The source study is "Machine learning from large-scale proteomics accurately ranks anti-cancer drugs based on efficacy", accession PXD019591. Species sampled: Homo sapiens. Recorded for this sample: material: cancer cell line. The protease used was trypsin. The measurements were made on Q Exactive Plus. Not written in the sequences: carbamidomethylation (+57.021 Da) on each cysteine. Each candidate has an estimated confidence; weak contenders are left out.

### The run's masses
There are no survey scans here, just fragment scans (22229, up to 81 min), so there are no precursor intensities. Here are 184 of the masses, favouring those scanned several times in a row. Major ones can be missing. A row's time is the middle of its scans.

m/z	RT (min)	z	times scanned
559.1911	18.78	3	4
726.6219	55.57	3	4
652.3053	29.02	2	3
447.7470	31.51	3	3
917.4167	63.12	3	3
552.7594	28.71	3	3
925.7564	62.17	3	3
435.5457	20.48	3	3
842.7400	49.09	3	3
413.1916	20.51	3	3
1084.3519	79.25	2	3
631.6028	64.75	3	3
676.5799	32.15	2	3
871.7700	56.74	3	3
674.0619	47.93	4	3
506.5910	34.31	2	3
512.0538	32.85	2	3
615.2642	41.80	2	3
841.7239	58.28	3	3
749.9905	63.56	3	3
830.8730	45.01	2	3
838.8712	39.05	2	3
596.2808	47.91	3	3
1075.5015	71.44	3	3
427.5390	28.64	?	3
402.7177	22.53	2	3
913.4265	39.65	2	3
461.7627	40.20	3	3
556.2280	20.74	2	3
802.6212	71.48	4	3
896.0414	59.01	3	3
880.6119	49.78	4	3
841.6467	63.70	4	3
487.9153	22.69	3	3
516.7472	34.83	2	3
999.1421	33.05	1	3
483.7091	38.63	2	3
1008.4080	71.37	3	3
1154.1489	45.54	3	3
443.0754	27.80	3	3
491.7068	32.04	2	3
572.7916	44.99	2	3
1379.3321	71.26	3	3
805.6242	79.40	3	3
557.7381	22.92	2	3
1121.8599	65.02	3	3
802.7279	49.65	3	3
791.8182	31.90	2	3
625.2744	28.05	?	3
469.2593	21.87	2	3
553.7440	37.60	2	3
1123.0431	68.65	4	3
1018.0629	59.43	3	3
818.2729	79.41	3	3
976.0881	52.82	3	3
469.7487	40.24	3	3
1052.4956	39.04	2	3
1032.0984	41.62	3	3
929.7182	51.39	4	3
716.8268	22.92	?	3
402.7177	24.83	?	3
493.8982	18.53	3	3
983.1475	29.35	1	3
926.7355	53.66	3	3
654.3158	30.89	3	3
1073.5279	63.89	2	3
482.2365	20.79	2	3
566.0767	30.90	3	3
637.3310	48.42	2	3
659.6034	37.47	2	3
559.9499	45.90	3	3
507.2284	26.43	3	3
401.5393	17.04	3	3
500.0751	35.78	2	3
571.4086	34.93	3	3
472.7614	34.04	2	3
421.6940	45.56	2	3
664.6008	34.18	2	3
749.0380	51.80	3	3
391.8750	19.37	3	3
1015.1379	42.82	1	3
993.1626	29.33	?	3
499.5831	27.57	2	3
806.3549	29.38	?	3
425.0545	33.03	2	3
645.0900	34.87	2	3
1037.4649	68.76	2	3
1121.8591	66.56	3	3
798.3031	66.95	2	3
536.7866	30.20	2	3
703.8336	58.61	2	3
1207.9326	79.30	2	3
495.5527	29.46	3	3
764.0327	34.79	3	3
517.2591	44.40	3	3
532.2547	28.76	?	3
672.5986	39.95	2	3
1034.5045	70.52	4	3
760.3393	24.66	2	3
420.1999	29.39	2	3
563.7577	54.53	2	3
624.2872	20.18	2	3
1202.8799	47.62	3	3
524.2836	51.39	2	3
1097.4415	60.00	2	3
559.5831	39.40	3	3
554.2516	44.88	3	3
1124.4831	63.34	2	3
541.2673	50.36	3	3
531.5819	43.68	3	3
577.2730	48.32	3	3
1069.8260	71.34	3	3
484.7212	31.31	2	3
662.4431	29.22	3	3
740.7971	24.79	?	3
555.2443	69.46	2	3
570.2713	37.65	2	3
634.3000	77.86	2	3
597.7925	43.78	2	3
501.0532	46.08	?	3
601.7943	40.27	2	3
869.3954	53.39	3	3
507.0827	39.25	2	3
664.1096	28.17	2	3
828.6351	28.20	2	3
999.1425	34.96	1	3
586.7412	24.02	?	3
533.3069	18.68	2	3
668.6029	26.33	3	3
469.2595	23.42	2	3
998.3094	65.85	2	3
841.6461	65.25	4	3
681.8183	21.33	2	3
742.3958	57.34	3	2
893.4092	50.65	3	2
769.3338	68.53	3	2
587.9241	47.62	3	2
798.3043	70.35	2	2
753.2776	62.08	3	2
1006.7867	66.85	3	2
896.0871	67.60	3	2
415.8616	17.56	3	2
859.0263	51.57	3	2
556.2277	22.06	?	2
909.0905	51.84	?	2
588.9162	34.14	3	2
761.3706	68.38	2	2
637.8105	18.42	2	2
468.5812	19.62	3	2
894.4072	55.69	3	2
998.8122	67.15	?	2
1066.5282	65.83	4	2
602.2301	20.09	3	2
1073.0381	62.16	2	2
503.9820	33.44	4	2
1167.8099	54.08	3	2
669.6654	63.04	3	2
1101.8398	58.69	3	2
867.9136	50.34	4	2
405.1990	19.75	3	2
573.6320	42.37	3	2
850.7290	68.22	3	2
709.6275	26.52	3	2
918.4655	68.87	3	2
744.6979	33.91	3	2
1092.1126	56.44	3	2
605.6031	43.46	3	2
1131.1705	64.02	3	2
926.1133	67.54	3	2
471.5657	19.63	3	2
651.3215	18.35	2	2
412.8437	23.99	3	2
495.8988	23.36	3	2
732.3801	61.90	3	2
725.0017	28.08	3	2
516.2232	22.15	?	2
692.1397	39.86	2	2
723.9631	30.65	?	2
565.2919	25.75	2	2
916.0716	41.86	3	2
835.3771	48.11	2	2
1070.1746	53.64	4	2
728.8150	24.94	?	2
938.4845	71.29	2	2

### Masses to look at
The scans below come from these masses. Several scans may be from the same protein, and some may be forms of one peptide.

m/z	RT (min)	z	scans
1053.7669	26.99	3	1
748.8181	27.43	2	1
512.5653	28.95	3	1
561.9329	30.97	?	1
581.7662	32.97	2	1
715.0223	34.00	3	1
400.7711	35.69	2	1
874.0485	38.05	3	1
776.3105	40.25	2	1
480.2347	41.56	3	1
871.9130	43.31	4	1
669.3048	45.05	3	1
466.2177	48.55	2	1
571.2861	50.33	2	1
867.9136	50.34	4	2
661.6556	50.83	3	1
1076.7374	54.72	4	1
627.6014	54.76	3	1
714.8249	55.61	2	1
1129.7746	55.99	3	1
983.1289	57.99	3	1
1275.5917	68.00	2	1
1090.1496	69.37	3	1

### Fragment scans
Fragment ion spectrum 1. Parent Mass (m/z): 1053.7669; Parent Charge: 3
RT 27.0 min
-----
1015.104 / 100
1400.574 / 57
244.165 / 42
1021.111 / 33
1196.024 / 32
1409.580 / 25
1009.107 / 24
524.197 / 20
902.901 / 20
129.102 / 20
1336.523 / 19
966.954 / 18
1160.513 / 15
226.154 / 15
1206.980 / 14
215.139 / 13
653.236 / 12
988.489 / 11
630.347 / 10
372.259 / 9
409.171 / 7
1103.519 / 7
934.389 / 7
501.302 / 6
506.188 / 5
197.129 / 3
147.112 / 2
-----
Possible sequences:
1) TEGAQVDEPVVIT[Phospho]PRAEDCGDWDDM[Oxidation]EK with an M+1 precursor 0.25
2) EMDES[Phospho]LANLSEDEYYSEEERNAKAEK 0.15
3) TEGAQ[Deamidated]VDEPVVIT[Phospho]PRAEDCGDWDDM[Oxidation]EK 0.05
4) another sequence or form 0.55
Protein: Beta/gamma crystallin domain-containing protein 1 (CRYBG1, Q9Y4K1), if the peptide is right
Marked peaks for the leading candidate: 147.112 is y_1, 653.236 is y_5, 506.188 is y_8++, 1336.523 is y_22++, 1400.574 is y_23++, 1160.513 is b_21++, 129.102 is y_1-H2O

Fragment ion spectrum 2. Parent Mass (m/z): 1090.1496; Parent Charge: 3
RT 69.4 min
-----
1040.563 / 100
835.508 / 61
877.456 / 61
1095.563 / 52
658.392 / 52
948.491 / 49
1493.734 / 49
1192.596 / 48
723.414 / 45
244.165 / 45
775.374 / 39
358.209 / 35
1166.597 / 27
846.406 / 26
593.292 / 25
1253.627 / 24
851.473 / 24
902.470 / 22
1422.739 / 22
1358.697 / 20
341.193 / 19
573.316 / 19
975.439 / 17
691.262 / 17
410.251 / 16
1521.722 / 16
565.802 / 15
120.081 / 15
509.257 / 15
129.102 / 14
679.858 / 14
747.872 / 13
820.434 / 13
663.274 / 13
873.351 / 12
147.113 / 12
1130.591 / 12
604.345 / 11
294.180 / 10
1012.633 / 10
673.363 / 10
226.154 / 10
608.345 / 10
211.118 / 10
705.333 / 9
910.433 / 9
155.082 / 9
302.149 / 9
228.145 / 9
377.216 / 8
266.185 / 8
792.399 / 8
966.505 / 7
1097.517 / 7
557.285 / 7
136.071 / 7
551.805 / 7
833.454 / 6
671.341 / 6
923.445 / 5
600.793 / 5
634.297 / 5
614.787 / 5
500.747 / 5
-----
Possible sequences:
1) ARLS[Phospho]YSDKNLIDSMDQSAFAGFS[Phospho]FVNPK 0.95
Protein: Protein kinase C delta type (PRKCD, Q05655)
Marked peaks: 147.113 is y_1, 244.165 is y_2, 358.209 is y_3, 604.345 is y_5, 975.439 is y_8, 228.145 is b_2, 873.351 is b_7, 614.787 is b_10++, 129.102 is y_1-H2O, 226.154 is y_2-H2O, 673.363 is y_6-H3PO4, 820.434 is y_7-H3PO4, 877.456 is y_8-H3PO4, 948.491 is y_9-H3PO4, 1095.563 is y_10-H3PO4, 1166.597 is y_11-H3PO4, 1253.627 is y_12-H3PO4, 211.118 is b_2-NH3, 410.251 is b_4-H3PO4, 573.316 is b_5-H3PO4, 775.374 is b_7-H3PO4, 509.257 is b_9-H3PO4++, 1130.591 is b_10-H3PO4, 565.802 is b_10-H3PO4++, 1358.697 is b_12-H3PO4, 679.858 is b_12-H3PO4++, 846.406 is b_15-H3PO4++, 910.433 is b_16-H3PO4++, 120.081 is Imm-F

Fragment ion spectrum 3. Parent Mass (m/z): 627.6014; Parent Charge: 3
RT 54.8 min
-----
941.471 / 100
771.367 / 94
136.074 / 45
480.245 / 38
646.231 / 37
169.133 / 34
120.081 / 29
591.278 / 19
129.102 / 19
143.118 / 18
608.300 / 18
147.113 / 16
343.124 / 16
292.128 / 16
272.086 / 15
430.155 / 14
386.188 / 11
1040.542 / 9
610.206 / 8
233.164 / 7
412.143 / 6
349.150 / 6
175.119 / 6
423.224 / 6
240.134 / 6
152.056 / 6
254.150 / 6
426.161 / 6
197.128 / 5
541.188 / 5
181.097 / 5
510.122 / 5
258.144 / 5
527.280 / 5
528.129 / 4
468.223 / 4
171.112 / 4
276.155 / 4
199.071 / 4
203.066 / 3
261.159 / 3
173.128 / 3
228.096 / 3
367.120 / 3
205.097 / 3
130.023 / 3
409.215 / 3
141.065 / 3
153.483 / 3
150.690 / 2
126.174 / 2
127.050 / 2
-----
Possible sequences:
1) SDS[Phospho]ASSEPVGIYQGFEK 0.85
2) S[Phospho]DSASSEPVGIYQGFEK 0.05
The peaks do not settle the modification site.
Protein: Protein kinase C delta type (PRKCD, Q05655)
Marked peaks for the leading candidate: 147.113 is y_1, 276.155 is y_2, 423.224 is y_3, 480.245 is y_4, 608.300 is y_5, 771.367 is y_6, 386.188 is y_6++, 941.471 is y_8, 1040.542 is y_9, 203.066 is b_2, 528.129 is b_5, 129.102 is y_1-H2O, 258.144 is y_2-H2O, 591.278 is y_5-NH3, 272.086 is b_3-H3PO4, 343.124 is b_4-H3PO4, 430.155 is b_5-H3PO4, 510.122 is b_5-H2O, 646.231 is b_7-H3PO4, 143.118 is internal GI-CO, 169.133 is internal PV-CO, 171.112 is internal GI, 197.128 is internal PV, 205.097 is internal GF, 254.150 is internal PVG, 292.128 is internal YQ, 349.150 is internal YQG, 120.081 is Imm-F, 136.074 is Imm-Y

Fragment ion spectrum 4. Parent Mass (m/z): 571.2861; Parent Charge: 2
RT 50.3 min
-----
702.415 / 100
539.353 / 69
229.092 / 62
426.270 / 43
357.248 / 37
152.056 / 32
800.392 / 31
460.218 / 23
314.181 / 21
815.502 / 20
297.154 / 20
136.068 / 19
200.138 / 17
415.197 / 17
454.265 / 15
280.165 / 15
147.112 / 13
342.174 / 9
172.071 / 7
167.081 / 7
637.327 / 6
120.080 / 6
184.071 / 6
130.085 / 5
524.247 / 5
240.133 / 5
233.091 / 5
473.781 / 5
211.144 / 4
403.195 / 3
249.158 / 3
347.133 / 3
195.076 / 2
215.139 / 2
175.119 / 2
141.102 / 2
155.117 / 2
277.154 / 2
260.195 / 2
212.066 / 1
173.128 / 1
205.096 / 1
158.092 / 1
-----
Possible sequences:
1) GGNIYIS[Phospho]PLK 0.99
Protein: Retinoblastoma-associated protein (RB1, P06400)
Marked peaks: 147.112 is y_1, 260.195 is y_2, 357.248 is y_3, 524.247 is y_4, 637.327 is y_5, 800.392 is y_6, 229.092 is b_3, 342.174 is b_4, 130.085 is y_1-NH3, 426.270 is y_4-H3PO4, 539.353 is y_5-H3PO4, 702.415 is y_6-H3PO4, 815.502 is y_7-H3PO4, 212.066 is b_3-NH3, 314.181 is a_4, 172.071 is internal GN, 211.144 is internal PL, 249.158 is internal IY-CO, 277.154 is internal IY

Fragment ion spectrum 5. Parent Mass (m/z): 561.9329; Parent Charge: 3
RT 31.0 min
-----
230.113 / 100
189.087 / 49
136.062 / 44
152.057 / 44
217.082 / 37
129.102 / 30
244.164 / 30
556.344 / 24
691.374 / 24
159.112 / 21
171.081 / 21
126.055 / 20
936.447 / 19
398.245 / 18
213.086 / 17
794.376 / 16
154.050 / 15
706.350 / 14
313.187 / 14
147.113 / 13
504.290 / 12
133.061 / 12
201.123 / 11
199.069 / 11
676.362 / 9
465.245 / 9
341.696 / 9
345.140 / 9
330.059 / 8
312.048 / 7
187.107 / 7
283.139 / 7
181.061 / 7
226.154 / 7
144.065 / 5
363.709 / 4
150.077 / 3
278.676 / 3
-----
Possible sequences:
1) SESQESLVTS[Phospho]PSKPK 0.85
2) another sequence or form 0.15
Protein: Putative Polycomb group protein ASXL2 (ASXL2, Q76L83)
Marked peaks: 147.113 is y_1, 244.164 is y_2, 556.344 is y_5, 278.676 is y_5++, 217.082 is b_2, 129.102 is y_1-H2O, 226.154 is y_2-H2O, 313.187 is y_6-H3PO4++, 363.709 is y_7-H3PO4++, 199.069 is b_2-H2O, 189.087 is a_2, 345.140 is internal ESQ

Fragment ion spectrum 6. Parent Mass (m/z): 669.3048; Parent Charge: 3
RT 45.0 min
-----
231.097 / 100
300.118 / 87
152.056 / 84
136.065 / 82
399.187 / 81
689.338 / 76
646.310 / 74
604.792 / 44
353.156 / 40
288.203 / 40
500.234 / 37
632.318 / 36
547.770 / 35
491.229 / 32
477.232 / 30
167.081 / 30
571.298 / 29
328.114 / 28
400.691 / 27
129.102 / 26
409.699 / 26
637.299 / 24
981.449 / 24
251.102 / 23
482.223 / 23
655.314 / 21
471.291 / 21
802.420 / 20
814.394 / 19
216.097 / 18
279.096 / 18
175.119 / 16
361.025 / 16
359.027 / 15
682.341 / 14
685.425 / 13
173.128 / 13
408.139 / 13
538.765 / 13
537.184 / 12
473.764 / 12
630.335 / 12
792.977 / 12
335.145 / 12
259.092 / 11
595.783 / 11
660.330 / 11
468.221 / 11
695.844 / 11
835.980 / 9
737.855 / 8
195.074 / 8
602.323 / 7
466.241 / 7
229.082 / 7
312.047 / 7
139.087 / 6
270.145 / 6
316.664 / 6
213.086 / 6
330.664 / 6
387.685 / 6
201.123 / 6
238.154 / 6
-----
Possible sequences:
1) TNHIGHTGYLNTVTVS[Phospho]PD 0.98
Protein: Small ribosomal subunit protein RACK1 (RACK1, P63244)
Marked peaks: 231.097 is y_2, 216.097 is b_2, 353.156 is b_3, 466.241 is b_4, 330.664 is b_6++, 409.699 is b_8++, 981.449 is b_9, 491.229 is b_9++, 547.770 is b_10++, 604.792 is b_11++, 655.314 is b_12++, 213.086 is y_2-H2O, 300.118 is y_3-H3PO4, 399.187 is y_4-H3PO4, 500.234 is y_5-H3PO4, 814.394 is y_8-H3PO4, 335.145 is b_3-H2O, 400.691 is b_8-H2O++, 482.223 is b_9-H2O++, 538.765 is b_10-H2O++, 595.783 is b_11-H2O++, 646.310 is b_12-H2O++, 695.844 is b_13-H2O++, 173.128 is internal TV-CO, 201.123 is internal TV

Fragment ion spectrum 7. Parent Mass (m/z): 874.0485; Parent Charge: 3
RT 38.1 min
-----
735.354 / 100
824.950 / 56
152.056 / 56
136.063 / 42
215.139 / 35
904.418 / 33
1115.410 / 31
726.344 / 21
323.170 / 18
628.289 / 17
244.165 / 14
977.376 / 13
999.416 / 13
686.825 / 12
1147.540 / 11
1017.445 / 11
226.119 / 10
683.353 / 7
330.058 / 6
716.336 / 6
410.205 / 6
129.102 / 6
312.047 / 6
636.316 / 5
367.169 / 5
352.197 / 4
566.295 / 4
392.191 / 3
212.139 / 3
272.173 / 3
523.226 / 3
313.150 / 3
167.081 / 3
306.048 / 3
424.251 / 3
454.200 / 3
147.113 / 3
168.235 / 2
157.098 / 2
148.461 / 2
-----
Possible sequences:
1) TQHSS[Phospho]LDQSSPPQSGVSTSYNHPV 0.70
2) TQHSSLDQSS[Phospho]PPQSGVSTSYNHPV 0.15
3) TQHS[Phospho]SLDQSSPPQSGVSTSYNHPV 0.10
The peaks do not settle the modification site.
Protein: Histone deacetylase 4 (HDAC4, P56524)
Marked peaks for the leading candidate: 215.139 is y_2, 352.197 is y_3, 716.336 is y_6, 904.418 is y_8, 1147.540 is y_11, 686.825 is y_13++, 735.354 is y_14++, 367.169 is b_3, 454.200 is b_4, 977.376 is b_8, 726.344 is y_14-H2O++, 523.226 is b_5-H3PO4, 636.316 is b_6-H3PO4, 129.102 is internal GV-CO, 157.098 is internal GV, 226.119 is internal PQ, 313.150 is internal PQS, 323.170 is internal PPQ, 410.205 is internal SPPQ, 566.295 is internal PPQSGV

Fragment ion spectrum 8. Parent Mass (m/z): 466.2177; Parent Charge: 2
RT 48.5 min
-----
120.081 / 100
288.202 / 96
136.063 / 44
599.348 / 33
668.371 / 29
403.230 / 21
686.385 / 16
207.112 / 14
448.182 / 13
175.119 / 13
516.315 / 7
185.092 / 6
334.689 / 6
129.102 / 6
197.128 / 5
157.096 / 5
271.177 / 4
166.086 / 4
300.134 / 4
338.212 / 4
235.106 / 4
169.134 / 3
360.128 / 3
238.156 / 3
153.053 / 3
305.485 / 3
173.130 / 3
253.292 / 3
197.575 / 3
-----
Possible sequences:
1) FST[Phospho]IDLR 0.95
Protein: Ribosome quality control complex subunit NEMF (NEMF, O60524)
Marked peaks: 175.119 is y_1, 288.202 is y_2, 403.230 is y_3, 516.315 is y_4, 235.106 is b_2, 271.177 is y_2-NH3, 599.348 is y_5-H3PO4, 686.385 is y_6-H3PO4, 207.112 is a_2, 120.081 is Imm-F

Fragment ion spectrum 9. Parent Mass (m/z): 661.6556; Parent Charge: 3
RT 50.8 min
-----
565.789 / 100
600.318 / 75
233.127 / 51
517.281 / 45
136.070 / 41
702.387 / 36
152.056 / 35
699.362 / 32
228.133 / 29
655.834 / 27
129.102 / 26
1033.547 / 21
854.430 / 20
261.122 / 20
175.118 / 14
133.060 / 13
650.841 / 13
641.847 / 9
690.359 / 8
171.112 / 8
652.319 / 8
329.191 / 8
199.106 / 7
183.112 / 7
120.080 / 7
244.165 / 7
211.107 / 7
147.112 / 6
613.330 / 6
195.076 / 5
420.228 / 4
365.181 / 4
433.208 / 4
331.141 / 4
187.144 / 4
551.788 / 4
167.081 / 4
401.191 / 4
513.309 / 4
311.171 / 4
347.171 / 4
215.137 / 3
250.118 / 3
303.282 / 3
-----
Possible sequences:
1) LNPYPTPS[Phospho]PPHPLYPGR 0.99
Protein: Tight junction-associated protein 1 (TJAP1, Q5JTD0)
Marked peaks: 175.118 is y_1, 329.191 is y_3, 702.387 is y_6, 420.228 is y_7++, 1033.547 is y_9, 517.281 is y_9++, 228.133 is b_2, 551.788 is y_10-H3PO4++, 600.318 is y_11-H3PO4++, 650.841 is y_12-H3PO4++, 699.362 is y_13-H3PO4++, 211.107 is b_2-NH3

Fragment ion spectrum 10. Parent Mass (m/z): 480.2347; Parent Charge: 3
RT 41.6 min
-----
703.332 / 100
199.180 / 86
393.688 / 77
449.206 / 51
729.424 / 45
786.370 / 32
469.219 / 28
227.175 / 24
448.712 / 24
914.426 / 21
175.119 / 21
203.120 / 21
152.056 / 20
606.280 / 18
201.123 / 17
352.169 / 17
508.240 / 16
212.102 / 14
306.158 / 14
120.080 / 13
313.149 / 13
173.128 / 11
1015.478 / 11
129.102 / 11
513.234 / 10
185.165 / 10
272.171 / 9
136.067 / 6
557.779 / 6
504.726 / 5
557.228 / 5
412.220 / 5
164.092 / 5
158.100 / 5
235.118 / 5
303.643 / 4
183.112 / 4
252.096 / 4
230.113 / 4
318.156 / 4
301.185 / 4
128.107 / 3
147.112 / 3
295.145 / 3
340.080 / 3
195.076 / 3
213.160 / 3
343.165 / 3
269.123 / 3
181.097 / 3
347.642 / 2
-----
Possible sequences:
1) LIVTQT[Phospho]PHYMR 0.99
Protein: La-related protein 1 (LARP1, Q6PKG0)
Marked peaks: 175.119 is y_1, 306.158 is y_2, 469.219 is y_3, 606.280 is y_4, 303.643 is y_4++, 703.332 is y_5, 352.169 is y_5++, 557.228 is y_8++, 227.175 is b_2, 786.370 is y_6-H3PO4, 393.688 is y_6-H3PO4++, 914.426 is y_7-H3PO4, 1015.478 is y_8-H3PO4, 508.240 is y_8-H3PO4++, 557.779 is y_9-H3PO4++, 199.180 is a_2, 173.128 is internal VT-CO, 183.112 is internal VT-H2O, 185.165 is internal IV-CO, 201.123 is internal VT, 212.102 is internal TQ-H2O, 213.160 is internal IV, 230.113 is internal TQ, 235.118 is internal PH

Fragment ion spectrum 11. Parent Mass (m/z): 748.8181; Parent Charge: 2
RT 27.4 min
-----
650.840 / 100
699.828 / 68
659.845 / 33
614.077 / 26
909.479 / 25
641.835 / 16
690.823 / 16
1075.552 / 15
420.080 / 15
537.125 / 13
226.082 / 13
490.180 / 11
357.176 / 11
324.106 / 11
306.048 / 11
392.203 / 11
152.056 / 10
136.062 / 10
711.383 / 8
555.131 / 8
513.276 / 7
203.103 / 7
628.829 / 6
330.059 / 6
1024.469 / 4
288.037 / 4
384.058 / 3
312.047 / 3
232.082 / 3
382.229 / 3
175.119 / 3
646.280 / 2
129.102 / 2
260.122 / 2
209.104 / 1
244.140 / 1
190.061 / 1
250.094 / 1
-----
Possible sequences:
1) RS[Phospho]PS[Phospho]PTPTPGPSR 0.90
Protein: Histone H3-like centromeric protein A (CENPA, P49450)
Marked peaks: 175.119 is y_1, 513.276 is y_5, 711.383 is y_7, 909.479 is y_9, 324.106 is b_2, 244.140 is y_2-H2O, 1075.552 is y_11-H3PO4, 490.180 is b_4-H3PO4, 699.828 is precursor-H3PO4++

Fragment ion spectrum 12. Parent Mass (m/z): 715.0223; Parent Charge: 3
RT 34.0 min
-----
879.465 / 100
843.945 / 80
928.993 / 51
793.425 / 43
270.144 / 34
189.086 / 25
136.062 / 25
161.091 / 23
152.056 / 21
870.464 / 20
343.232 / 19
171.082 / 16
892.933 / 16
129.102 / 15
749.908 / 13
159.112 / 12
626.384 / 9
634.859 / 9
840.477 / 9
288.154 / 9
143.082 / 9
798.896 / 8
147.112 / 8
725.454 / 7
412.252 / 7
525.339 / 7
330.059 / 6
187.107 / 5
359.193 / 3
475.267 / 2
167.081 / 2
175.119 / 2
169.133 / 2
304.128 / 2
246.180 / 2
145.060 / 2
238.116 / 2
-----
Possible sequences:
1) TSVATSTEGKDKDVTLS[Phospho]PVK 0.98
Protein: Biorientation of chromosomes in cell division protein 1-like 1 (BOD1L1, Q8NFC6)
Marked peaks: 147.112 is y_1, 246.180 is y_2, 343.232 is y_3, 798.896 is y_14++, 892.933 is y_16++, 189.086 is b_2, 288.154 is b_3, 359.193 is b_4, 129.102 is y_1-H2O, 412.252 is y_4-H3PO4, 525.339 is y_5-H3PO4, 626.384 is y_6-H3PO4, 725.454 is y_7-H3PO4, 840.477 is y_8-H3PO4, 634.859 is y_12-H3PO4++, 749.908 is y_14-H3PO4++, 793.425 is y_15-H3PO4++, 843.945 is y_16-H3PO4++, 879.465 is y_17-H3PO4++, 928.993 is y_18-H3PO4++, 270.144 is b_3-H2O, 161.091 is a_2, 159.112 is internal SV-CO, 187.107 is internal SV

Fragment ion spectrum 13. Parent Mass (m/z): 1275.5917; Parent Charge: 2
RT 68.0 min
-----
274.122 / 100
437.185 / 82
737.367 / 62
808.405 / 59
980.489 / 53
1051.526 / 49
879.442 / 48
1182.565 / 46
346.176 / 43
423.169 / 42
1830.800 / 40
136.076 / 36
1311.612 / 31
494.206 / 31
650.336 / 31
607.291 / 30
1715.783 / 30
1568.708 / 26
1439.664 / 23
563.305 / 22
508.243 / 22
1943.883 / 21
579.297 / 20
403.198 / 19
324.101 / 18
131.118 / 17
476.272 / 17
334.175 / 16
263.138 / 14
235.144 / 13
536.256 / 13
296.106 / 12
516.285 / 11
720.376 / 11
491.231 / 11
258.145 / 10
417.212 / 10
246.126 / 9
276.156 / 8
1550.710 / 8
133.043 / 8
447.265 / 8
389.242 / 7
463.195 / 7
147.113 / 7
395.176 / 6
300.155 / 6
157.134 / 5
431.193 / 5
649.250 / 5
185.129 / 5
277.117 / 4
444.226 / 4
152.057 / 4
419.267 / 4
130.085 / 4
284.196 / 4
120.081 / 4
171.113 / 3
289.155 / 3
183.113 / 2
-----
Possible sequences:
1) LCYVALDFEQEMATAASSSSLEK 0.99
Protein: Actin, cytoplasmic 2 (ACTG1, P63261) (or a close relative)
Marked peaks: 147.113 is y_1, 276.156 is y_2, 389.242 is y_3, 476.272 is y_4, 563.305 is y_5, 650.336 is y_6, 737.367 is y_7, 808.405 is y_8, 879.442 is y_9, 980.489 is y_10, 1051.526 is y_11, 1182.565 is y_12, 1311.612 is y_13, 1439.664 is y_14, 1568.708 is y_15, 1715.783 is y_16, 1830.800 is y_17, 1943.883 is y_18, 274.122 is b_2, 437.185 is b_3, 536.256 is b_4, 607.291 is b_5, 720.376 is b_6, 130.085 is y_1-NH3, 258.145 is y_2-H2O, 1550.710 is y_15-H2O, 246.126 is a_2, 579.297 is a_5, 157.134 is internal AL-CO, 171.113 is internal VA, 185.129 is internal AL, 235.144 is internal YV-CO, 263.138 is internal YV, 277.117 is internal FE, 284.196 is internal VAL, 296.106 is internal CY-CO, 300.155 is internal ALD, 324.101 is internal CY, 334.175 is internal YVA, 423.169 is internal CYV, 494.206 is internal CYVA, 120.081 is Imm-F, 133.043 is Imm-C(cam), 136.076 is Imm-Y

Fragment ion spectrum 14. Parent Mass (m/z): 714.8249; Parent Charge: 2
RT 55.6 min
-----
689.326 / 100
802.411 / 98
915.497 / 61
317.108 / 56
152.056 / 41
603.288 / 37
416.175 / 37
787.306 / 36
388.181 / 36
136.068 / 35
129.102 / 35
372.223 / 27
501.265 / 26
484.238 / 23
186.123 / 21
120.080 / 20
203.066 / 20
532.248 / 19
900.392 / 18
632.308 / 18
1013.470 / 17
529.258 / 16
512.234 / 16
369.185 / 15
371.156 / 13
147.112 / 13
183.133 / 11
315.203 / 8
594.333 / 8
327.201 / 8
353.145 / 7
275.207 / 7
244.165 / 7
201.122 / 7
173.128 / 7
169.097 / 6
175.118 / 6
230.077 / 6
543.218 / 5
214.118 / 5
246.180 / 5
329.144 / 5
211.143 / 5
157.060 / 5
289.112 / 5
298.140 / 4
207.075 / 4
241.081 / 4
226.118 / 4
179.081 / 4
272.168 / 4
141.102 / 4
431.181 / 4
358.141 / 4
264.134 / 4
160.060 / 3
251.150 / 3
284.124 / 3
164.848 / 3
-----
Possible sequences:
1) SDNVLLGMEGS[Phospho]VK 0.99
Protein: Serine/threonine-protein kinase PAK 2 (PAK2, Q13177)
Marked peaks: 147.112 is y_1, 246.180 is y_2, 787.306 is y_7, 900.392 is y_8, 1013.470 is y_9, 203.066 is b_2, 317.108 is b_3, 416.175 is b_4, 529.258 is b_5, 129.102 is y_1-H2O, 315.203 is y_3-H3PO4, 372.223 is y_4-H3PO4, 501.265 is y_5-H3PO4, 632.308 is y_6-H3PO4, 689.326 is y_7-H3PO4, 802.411 is y_8-H3PO4, 915.497 is y_9-H3PO4, 512.234 is b_5-NH3, 289.112 is a_3, 388.181 is a_4, 186.123 is internal NV-CO, 214.118 is internal NV, 230.077 is internal DN, 327.201 is internal NVL, 329.144 is internal DNV

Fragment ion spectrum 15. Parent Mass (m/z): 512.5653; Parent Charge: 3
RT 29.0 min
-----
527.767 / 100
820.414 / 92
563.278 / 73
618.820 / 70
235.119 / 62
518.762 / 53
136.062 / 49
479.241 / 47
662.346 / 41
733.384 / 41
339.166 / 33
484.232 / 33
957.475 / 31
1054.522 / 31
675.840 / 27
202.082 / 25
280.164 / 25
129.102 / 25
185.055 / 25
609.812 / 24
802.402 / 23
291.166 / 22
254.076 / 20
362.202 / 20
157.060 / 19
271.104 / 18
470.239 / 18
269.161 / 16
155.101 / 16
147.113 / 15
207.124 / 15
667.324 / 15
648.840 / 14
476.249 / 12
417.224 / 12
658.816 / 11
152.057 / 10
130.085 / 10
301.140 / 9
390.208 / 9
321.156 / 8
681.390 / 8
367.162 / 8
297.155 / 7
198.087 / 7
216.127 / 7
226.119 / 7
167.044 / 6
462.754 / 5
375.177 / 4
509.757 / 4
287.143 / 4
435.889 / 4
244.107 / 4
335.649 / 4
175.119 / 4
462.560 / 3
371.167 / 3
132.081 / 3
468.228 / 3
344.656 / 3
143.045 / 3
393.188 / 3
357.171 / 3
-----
Possible sequences:
1) SNS[Phospho]LPHSAVSNAGSK 0.99
Protein: WD repeat-containing protein 20 (WDR20, Q8TBZ3)
Marked peaks: 147.113 is y_1, 291.166 is y_3, 362.202 is y_4, 476.249 is y_5, 563.278 is y_6, 662.346 is y_7, 733.384 is y_8, 820.414 is y_9, 957.475 is y_10, 479.241 is y_10++, 1054.522 is y_11, 527.767 is y_11++, 202.082 is b_2, 129.102 is y_1-H2O, 130.085 is y_1-NH3, 802.402 is y_9-H2O, 470.239 is y_10-H2O++, 518.762 is y_11-H2O++, 618.820 is y_13-H3PO4++, 675.840 is y_14-H3PO4++, 185.055 is b_2-NH3, 271.104 is b_3-H3PO4, 207.124 is internal PH-CO, 235.119 is internal PH, 393.188 is internal PHSA

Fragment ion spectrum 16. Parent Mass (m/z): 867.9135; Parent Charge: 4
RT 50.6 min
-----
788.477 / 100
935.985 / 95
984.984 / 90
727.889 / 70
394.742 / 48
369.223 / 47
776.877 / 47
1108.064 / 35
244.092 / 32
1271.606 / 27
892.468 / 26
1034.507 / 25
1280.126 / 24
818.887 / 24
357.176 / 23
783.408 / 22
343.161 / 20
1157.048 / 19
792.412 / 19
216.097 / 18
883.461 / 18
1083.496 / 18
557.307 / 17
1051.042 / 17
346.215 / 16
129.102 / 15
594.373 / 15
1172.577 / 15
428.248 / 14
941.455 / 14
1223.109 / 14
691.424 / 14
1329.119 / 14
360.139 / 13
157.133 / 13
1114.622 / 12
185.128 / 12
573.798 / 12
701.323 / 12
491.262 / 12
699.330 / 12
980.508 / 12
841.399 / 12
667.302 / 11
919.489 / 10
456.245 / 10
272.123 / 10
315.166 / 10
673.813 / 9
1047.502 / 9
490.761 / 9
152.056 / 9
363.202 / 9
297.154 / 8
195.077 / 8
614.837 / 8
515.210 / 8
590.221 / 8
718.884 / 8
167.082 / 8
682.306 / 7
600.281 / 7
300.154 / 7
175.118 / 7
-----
Possible sequences:
1) IADGVNEINTENMVSSIEPEKQDS[Phospho]PPPKPPR 0.99
Protein: Tyrosine-protein phosphatase non-receptor type 12 (PTPN12, Q05209)
Marked peaks: 175.118 is y_1, 369.223 is y_3, 594.373 is y_5, 691.424 is y_6, 346.215 is y_6++, 788.477 is y_7, 394.742 is y_7++, 776.877 is y_13++, 841.399 is y_14++, 941.455 is y_16++, 1034.507 is y_18++, 1157.048 is y_20++, 1329.119 is y_23++, 185.128 is b_2, 300.154 is b_3, 357.176 is b_4, 456.245 is b_5, 699.330 is b_7, 614.837 is y_11-H3PO4++, 727.889 is y_13-H3PO4++, 792.412 is y_14-H3PO4++, 892.468 is y_16-H3PO4++, 935.985 is y_17-H3PO4++, 1051.042 is y_19-H3PO4++, 1108.064 is y_20-H3PO4++, 1172.577 is y_21-H3PO4++, 1223.109 is y_22-H3PO4++, 1280.126 is y_23-H3PO4++, 682.306 is b_7-NH3, 157.133 is a_2, 428.248 is a_5, 216.097 is internal NT, 244.092 is internal NE, 272.123 is internal DGV, 343.161 is internal VNE

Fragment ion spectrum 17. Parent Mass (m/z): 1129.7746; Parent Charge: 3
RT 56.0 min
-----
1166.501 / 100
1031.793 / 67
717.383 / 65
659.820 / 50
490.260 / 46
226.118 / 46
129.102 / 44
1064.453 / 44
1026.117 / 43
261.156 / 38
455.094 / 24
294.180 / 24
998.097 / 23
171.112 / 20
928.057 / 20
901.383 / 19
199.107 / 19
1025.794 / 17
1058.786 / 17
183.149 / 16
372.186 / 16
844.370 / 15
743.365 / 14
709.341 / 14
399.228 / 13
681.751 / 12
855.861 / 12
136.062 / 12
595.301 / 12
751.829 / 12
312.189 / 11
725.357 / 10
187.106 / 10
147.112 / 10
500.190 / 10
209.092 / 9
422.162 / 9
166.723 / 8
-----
Possible sequences:
1) TPLSFTNPLHS[Phospho]DDS[Phospho]DS[Phospho]DERNSDGAVTQNK 0.35
2) TPLSFTNPLHS[Phospho]DDS[Phospho]DSDERNS[Phospho]DGAVTQNK 0.10
3) TPLSFT[Phospho]NPLHS[Phospho]DDS[Phospho]DSDERNSDGAVTQNK 0.05
4) TPLSFTNPLHS[Phospho]DDSDS[Phospho]DERNS[Phospho]DGAVTQNK 0.05
5) another sequence or form 0.45
The peaks do not settle the modification site.
Protein: Tyrosine-protein phosphatase non-receptor type 12 (PTPN12, Q05209), if the peptide is right
Marked peaks for the leading candidate: 147.112 is y_1, 261.156 is y_2, 490.260 is y_4, 717.383 is y_7, 595.301 is y_11++, 659.820 is y_12++, 199.107 is b_2, 312.189 is b_3, 399.228 is b_4, 129.102 is y_1-H2O, 372.186 is y_3-NH3, 294.180 is b_3-H2O, 743.365 is b_7-H2O, 171.112 is a_2

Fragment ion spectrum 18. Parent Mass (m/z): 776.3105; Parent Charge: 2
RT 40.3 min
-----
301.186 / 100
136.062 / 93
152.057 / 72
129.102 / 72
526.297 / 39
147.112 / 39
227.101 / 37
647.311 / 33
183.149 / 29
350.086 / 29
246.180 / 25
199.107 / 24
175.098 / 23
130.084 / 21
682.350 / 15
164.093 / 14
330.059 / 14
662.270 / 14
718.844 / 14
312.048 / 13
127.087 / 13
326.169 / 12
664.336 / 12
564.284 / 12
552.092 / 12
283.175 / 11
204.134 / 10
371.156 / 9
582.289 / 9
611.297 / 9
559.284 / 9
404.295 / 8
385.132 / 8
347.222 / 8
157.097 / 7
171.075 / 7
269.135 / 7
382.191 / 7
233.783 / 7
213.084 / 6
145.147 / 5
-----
Possible sequences: unknown

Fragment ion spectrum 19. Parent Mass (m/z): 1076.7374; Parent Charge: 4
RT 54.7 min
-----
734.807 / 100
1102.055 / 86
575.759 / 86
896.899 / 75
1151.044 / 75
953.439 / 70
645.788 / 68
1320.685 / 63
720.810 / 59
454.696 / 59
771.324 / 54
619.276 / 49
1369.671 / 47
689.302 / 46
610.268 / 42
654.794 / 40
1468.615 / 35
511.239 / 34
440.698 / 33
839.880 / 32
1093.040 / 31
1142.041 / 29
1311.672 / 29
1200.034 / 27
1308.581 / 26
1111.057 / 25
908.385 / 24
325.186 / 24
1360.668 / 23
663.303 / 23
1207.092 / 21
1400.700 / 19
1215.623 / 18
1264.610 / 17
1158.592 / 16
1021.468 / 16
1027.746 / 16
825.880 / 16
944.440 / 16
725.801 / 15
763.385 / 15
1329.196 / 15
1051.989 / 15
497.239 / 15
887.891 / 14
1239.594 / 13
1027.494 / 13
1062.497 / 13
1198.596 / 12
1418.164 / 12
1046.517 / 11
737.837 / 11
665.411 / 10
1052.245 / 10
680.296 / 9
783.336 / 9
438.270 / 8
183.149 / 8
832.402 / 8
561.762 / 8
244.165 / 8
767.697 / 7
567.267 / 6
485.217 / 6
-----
Possible sequences:
1) DREGPTDHLESACPLNLPLQNNHTAADMYLS[Phospho]PVRS[Phospho]PK 0.80
2) DREGPTDHLESACPLNLPLQNNHTAADMY[Phospho]LSPVRS[Phospho]PK 0.10
The peaks do not settle the modification site.
Protein: Retinoblastoma-associated protein (RB1, P06400)
Marked peaks for the leading candidate: 244.165 is y_2, 567.267 is y_4, 763.385 is y_6, 1200.034 is y_20++, 771.324 is b_7, 908.385 is b_8, 454.696 is b_8++, 1021.468 is b_9, 511.239 is b_9++, 575.759 is b_10++, 619.276 is b_11++, 1308.581 is b_12, 654.794 is b_12++, 1468.615 is b_13, 734.807 is b_13++, 783.336 is b_14++, 839.880 is b_15++, 896.899 is b_16++, 953.439 is b_17++, 665.411 is y_6-H3PO4, 832.402 is y_7-H3PO4, 1239.594 is y_10-H3PO4, 1151.044 is y_20-H3PO4++, 1264.610 is y_22-H3PO4++, 1369.671 is y_24-H3PO4++, 610.268 is b_11-H2O++, 645.788 is b_12-H2O++, 725.801 is b_13-H2O++, 887.891 is b_16-H2O++, 944.440 is b_17-H2O++, 1418.164 is b_26-NH3++, 1052.245 is precursor-H3PO4++++, 325.186 is internal PLN, 438.270 is internal PLNL, 485.217 is internal CPLN

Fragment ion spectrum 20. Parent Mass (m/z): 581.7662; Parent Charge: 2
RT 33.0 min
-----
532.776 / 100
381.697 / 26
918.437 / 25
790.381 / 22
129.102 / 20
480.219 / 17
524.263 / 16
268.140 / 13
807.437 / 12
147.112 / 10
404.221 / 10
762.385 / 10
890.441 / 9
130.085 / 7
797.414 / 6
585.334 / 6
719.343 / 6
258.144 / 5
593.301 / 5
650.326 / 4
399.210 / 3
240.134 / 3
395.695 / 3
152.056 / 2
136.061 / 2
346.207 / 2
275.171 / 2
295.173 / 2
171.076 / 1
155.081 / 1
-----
Possible sequences:
1) [Gln->pyro-Glu]-QRPDLGS[Phospho]AQK 0.99
Protein: DNA replication licensing factor MCM4 (MCM4, P33991)
Marked peaks: 147.112 is y_1, 275.171 is y_2, 346.207 is y_3, 268.140 is b_2, 480.219 is b_4, 593.301 is b_5, 650.326 is b_6, 129.102 is y_1-H2O, 130.085 is y_1-NH3, 258.144 is y_2-NH3, 585.334 is y_6-H3PO4, 797.414 is y_8-H3PO4, 399.210 is y_8-H3PO4++, 719.343 is b_7-H3PO4, 790.381 is b_8-H3PO4, 395.695 is b_8-H3PO4++, 918.437 is b_9-H3PO4, 532.776 is precursor-H3PO4++

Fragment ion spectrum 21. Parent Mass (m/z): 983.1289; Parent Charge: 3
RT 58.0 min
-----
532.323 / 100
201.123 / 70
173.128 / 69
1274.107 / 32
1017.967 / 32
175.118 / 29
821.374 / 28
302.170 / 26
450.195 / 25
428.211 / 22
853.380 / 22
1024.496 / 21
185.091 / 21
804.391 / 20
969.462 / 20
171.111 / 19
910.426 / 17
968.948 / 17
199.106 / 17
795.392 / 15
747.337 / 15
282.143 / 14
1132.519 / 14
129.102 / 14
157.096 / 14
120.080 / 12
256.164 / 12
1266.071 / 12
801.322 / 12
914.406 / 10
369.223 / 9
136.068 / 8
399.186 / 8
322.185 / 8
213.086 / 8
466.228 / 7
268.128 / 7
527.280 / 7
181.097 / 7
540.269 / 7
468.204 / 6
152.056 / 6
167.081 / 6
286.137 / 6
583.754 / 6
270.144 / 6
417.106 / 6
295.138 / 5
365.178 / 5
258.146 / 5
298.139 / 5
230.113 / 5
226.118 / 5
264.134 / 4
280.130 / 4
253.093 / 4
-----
Possible sequences:
1) SLTPSPTTQVETPDLVDHDNTS[Phospho]PLFR 0.80
2) SLTPSPTTQVETPDLVDHDNT[Phospho]SPLFR 0.10
The peaks do not settle the modification site.
Protein: Tyrosine-protein phosphatase non-receptor type 12 (PTPN12, Q05209)
Marked peaks for the leading candidate: 175.118 is y_1, 322.185 is y_2, 532.323 is y_4, 914.406 is y_7, 583.754 is y_9++, 747.337 is y_12++, 853.380 is y_14++, 1017.967 is y_17++, 1132.519 is y_19++, 201.123 is b_2, 302.170 is b_3, 466.228 is y_8-H3PO4++, 804.391 is y_14-H3PO4++, 1266.071 is y_22-H2O++, 173.128 is a_2, 157.096 is internal PS-CO, 167.081 is internal PS-H2O, 171.111 is internal TP-CO, 181.097 is internal TP-H2O, 185.091 is internal PS, 199.106 is internal TP, 213.086 is internal PD, 230.113 is internal TQ, 253.093 is internal DH, 264.134 is internal PSP-H2O, 268.128 is internal TPS-H2O, 282.143 is internal PSP, 286.137 is internal TPS, 428.211 is internal PTTQ, 527.280 is internal PTTQV, 120.080 is Imm-F

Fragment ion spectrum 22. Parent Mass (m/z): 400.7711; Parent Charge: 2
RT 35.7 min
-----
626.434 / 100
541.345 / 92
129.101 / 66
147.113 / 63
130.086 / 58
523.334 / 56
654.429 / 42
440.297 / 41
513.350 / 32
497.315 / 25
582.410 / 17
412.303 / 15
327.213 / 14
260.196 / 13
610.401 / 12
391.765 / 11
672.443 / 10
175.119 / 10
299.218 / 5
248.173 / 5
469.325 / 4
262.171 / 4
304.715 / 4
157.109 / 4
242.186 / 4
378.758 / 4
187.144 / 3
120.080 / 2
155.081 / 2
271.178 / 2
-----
Possible sequences:
1) RGILTLK 0.50
2) another sequence or form 0.50
Protein: Actin, cytoplasmic 2 (ACTG1, P63261) (or a close relative), if the peptide is right
Marked peaks: 147.113 is y_1, 260.196 is y_2, 327.213 is b_3, 440.297 is b_4, 541.345 is b_5, 271.178 is b_5++, 654.429 is b_6, 129.101 is y_1-H2O, 130.086 is y_1-NH3, 242.186 is y_2-H2O, 523.334 is b_5-H2O, 262.171 is b_5-H2O++, 299.218 is a_3, 412.303 is a_4, 513.350 is a_5, 626.434 is a_6, 391.765 is precursor-H2O++

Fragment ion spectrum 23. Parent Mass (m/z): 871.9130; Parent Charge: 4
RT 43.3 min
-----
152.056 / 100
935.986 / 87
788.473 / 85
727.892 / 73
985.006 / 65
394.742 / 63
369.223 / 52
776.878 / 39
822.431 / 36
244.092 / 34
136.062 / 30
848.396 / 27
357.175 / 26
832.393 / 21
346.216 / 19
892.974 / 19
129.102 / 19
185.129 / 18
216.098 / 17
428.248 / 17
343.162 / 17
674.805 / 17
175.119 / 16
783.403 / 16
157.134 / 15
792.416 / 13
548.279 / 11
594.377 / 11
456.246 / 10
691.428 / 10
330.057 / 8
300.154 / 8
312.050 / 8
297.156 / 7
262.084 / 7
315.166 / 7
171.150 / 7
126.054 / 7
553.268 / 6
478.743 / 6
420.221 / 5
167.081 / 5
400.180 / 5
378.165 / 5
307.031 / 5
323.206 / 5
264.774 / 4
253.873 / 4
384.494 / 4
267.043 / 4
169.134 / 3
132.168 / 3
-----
Relative to scan 16, this peptide measures about 16.00 Da heavier. The peaks in common include that scan's y_1, y_3, y_5, y_6, y_6++, y_7, y_7++ and y_13++.
Possible sequences:
1) IADGVNEINTENM[Oxidation]VSSIEPEKQDS[Phospho]PPPKPPR 0.90
Protein: Tyrosine-protein phosphatase non-receptor type 12 (PTPN12, Q05209)
Marked peaks: 175.119 is y_1, 369.223 is y_3, 594.377 is y_5, 691.428 is y_6, 346.216 is y_6++, 788.473 is y_7, 394.742 is y_7++, 776.878 is y_13++, 185.129 is b_2, 300.154 is b_3, 357.175 is b_4, 456.246 is b_5, 727.892 is y_13-H3PO4++, 792.416 is y_14-H3PO4++, 832.393 is y_14-H2O++, 935.986 is y_17-H3PO4++, 553.268 is b_6-NH3, 157.134 is a_2, 428.248 is a_5, 216.098 is internal NT, 244.092 is internal NE, 262.084 is internal NM[Oxidation], 323.206 is internal PPK, 343.162 is internal VNE, 400.180 is internal GVNE

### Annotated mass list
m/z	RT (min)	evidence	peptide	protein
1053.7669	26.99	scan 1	TEGAQVDEPVVIT[Phospho]PRAEDCGDWDDM[Oxidation]EK with an M+1 precursor (only a guess)	CRYBG1, if the peptide is right
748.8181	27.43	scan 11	RS[Phospho]PS[Phospho]PTPTPGPSR	CENPA
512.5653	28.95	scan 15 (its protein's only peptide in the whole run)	SNS[Phospho]LPHSAVSNAGSK	WDR20 (rests on one peptide)
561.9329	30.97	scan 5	SESQESLVTS[Phospho]PSKPK	ASXL2
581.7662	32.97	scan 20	[Gln->pyro-Glu]-QRPDLGS[Phospho]AQK	MCM4
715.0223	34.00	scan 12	TSVATSTEGKDKDVTLS[Phospho]PVK	BOD1L1
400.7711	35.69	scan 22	RGILTLK (only a guess)	ACTG1 (or a close relative), if the peptide is right
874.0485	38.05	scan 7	TQHSS[Phospho]LDQSSPPQSGVSTSYNHPV (site uncertain)	HDAC4
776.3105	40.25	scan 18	unknown	-
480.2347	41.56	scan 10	LIVTQT[Phospho]PHYMR	LARP1
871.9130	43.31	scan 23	IADGVNEINTENM[Oxidation]VSSIEPEKQDS[Phospho]PPPKPPR	PTPN12
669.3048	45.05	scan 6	TNHIGHTGYLNTVTVS[Phospho]PD	RACK1
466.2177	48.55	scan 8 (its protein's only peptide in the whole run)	FST[Phospho]IDLR	NEMF (rests on one peptide)
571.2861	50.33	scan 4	GGNIYIS[Phospho]PLK	RB1
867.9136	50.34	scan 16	IADGVNEINTENMVSSIEPEKQDS[Phospho]PPPKPPR	PTPN12
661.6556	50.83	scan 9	LNPYPTPS[Phospho]PPHPLYPGR	TJAP1
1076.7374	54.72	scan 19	DREGPTDHLESACPLNLPLQNNHTAADMYLS[Phospho]PVRS[Phospho]PK (site uncertain)	RB1
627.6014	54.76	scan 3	SDS[Phospho]ASSEPVGIYQGFEK (site uncertain)	PRKCD
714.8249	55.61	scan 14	SDNVLLGMEGS[Phospho]VK	PAK2
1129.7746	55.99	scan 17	TPLSFTNPLHS[Phospho]DDS[Phospho]DS[Phospho]DERNSDGAVTQNK (only a guess)	PTPN12, if the peptide is right
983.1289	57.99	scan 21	SLTPSPTTQVETPDLVDHDNTS[Phospho]PLFR (site uncertain)	PTPN12
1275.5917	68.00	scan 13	LCYVALDFEQEMATAASSSSLEK	ACTG1 (or a close relative)
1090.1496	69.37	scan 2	ARLS[Phospho]YSDKNLIDSMDQSAFAGFS[Phospho]FVNPK	PRKCD

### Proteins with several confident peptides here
- Scans 2 and 3: 2 peptides of Protein kinase C delta type (PRKCD, Q05655). These scans cover residues 302-318 and 642-669 of its 676 residues.
- Scans 4 and 19: 2 peptides of Retinoblastoma-associated protein (RB1, P06400). These scans cover residues 578-614 and 801-810 of its 928 residues.
- Scans 16, 21 and 23: 2 peptides of Tyrosine-protein phosphatase non-receptor type 12 (PTPN12, Q05209). These scans cover residues 309-339 and 567-592 of its 780 residues. Scan 17 may belong here too.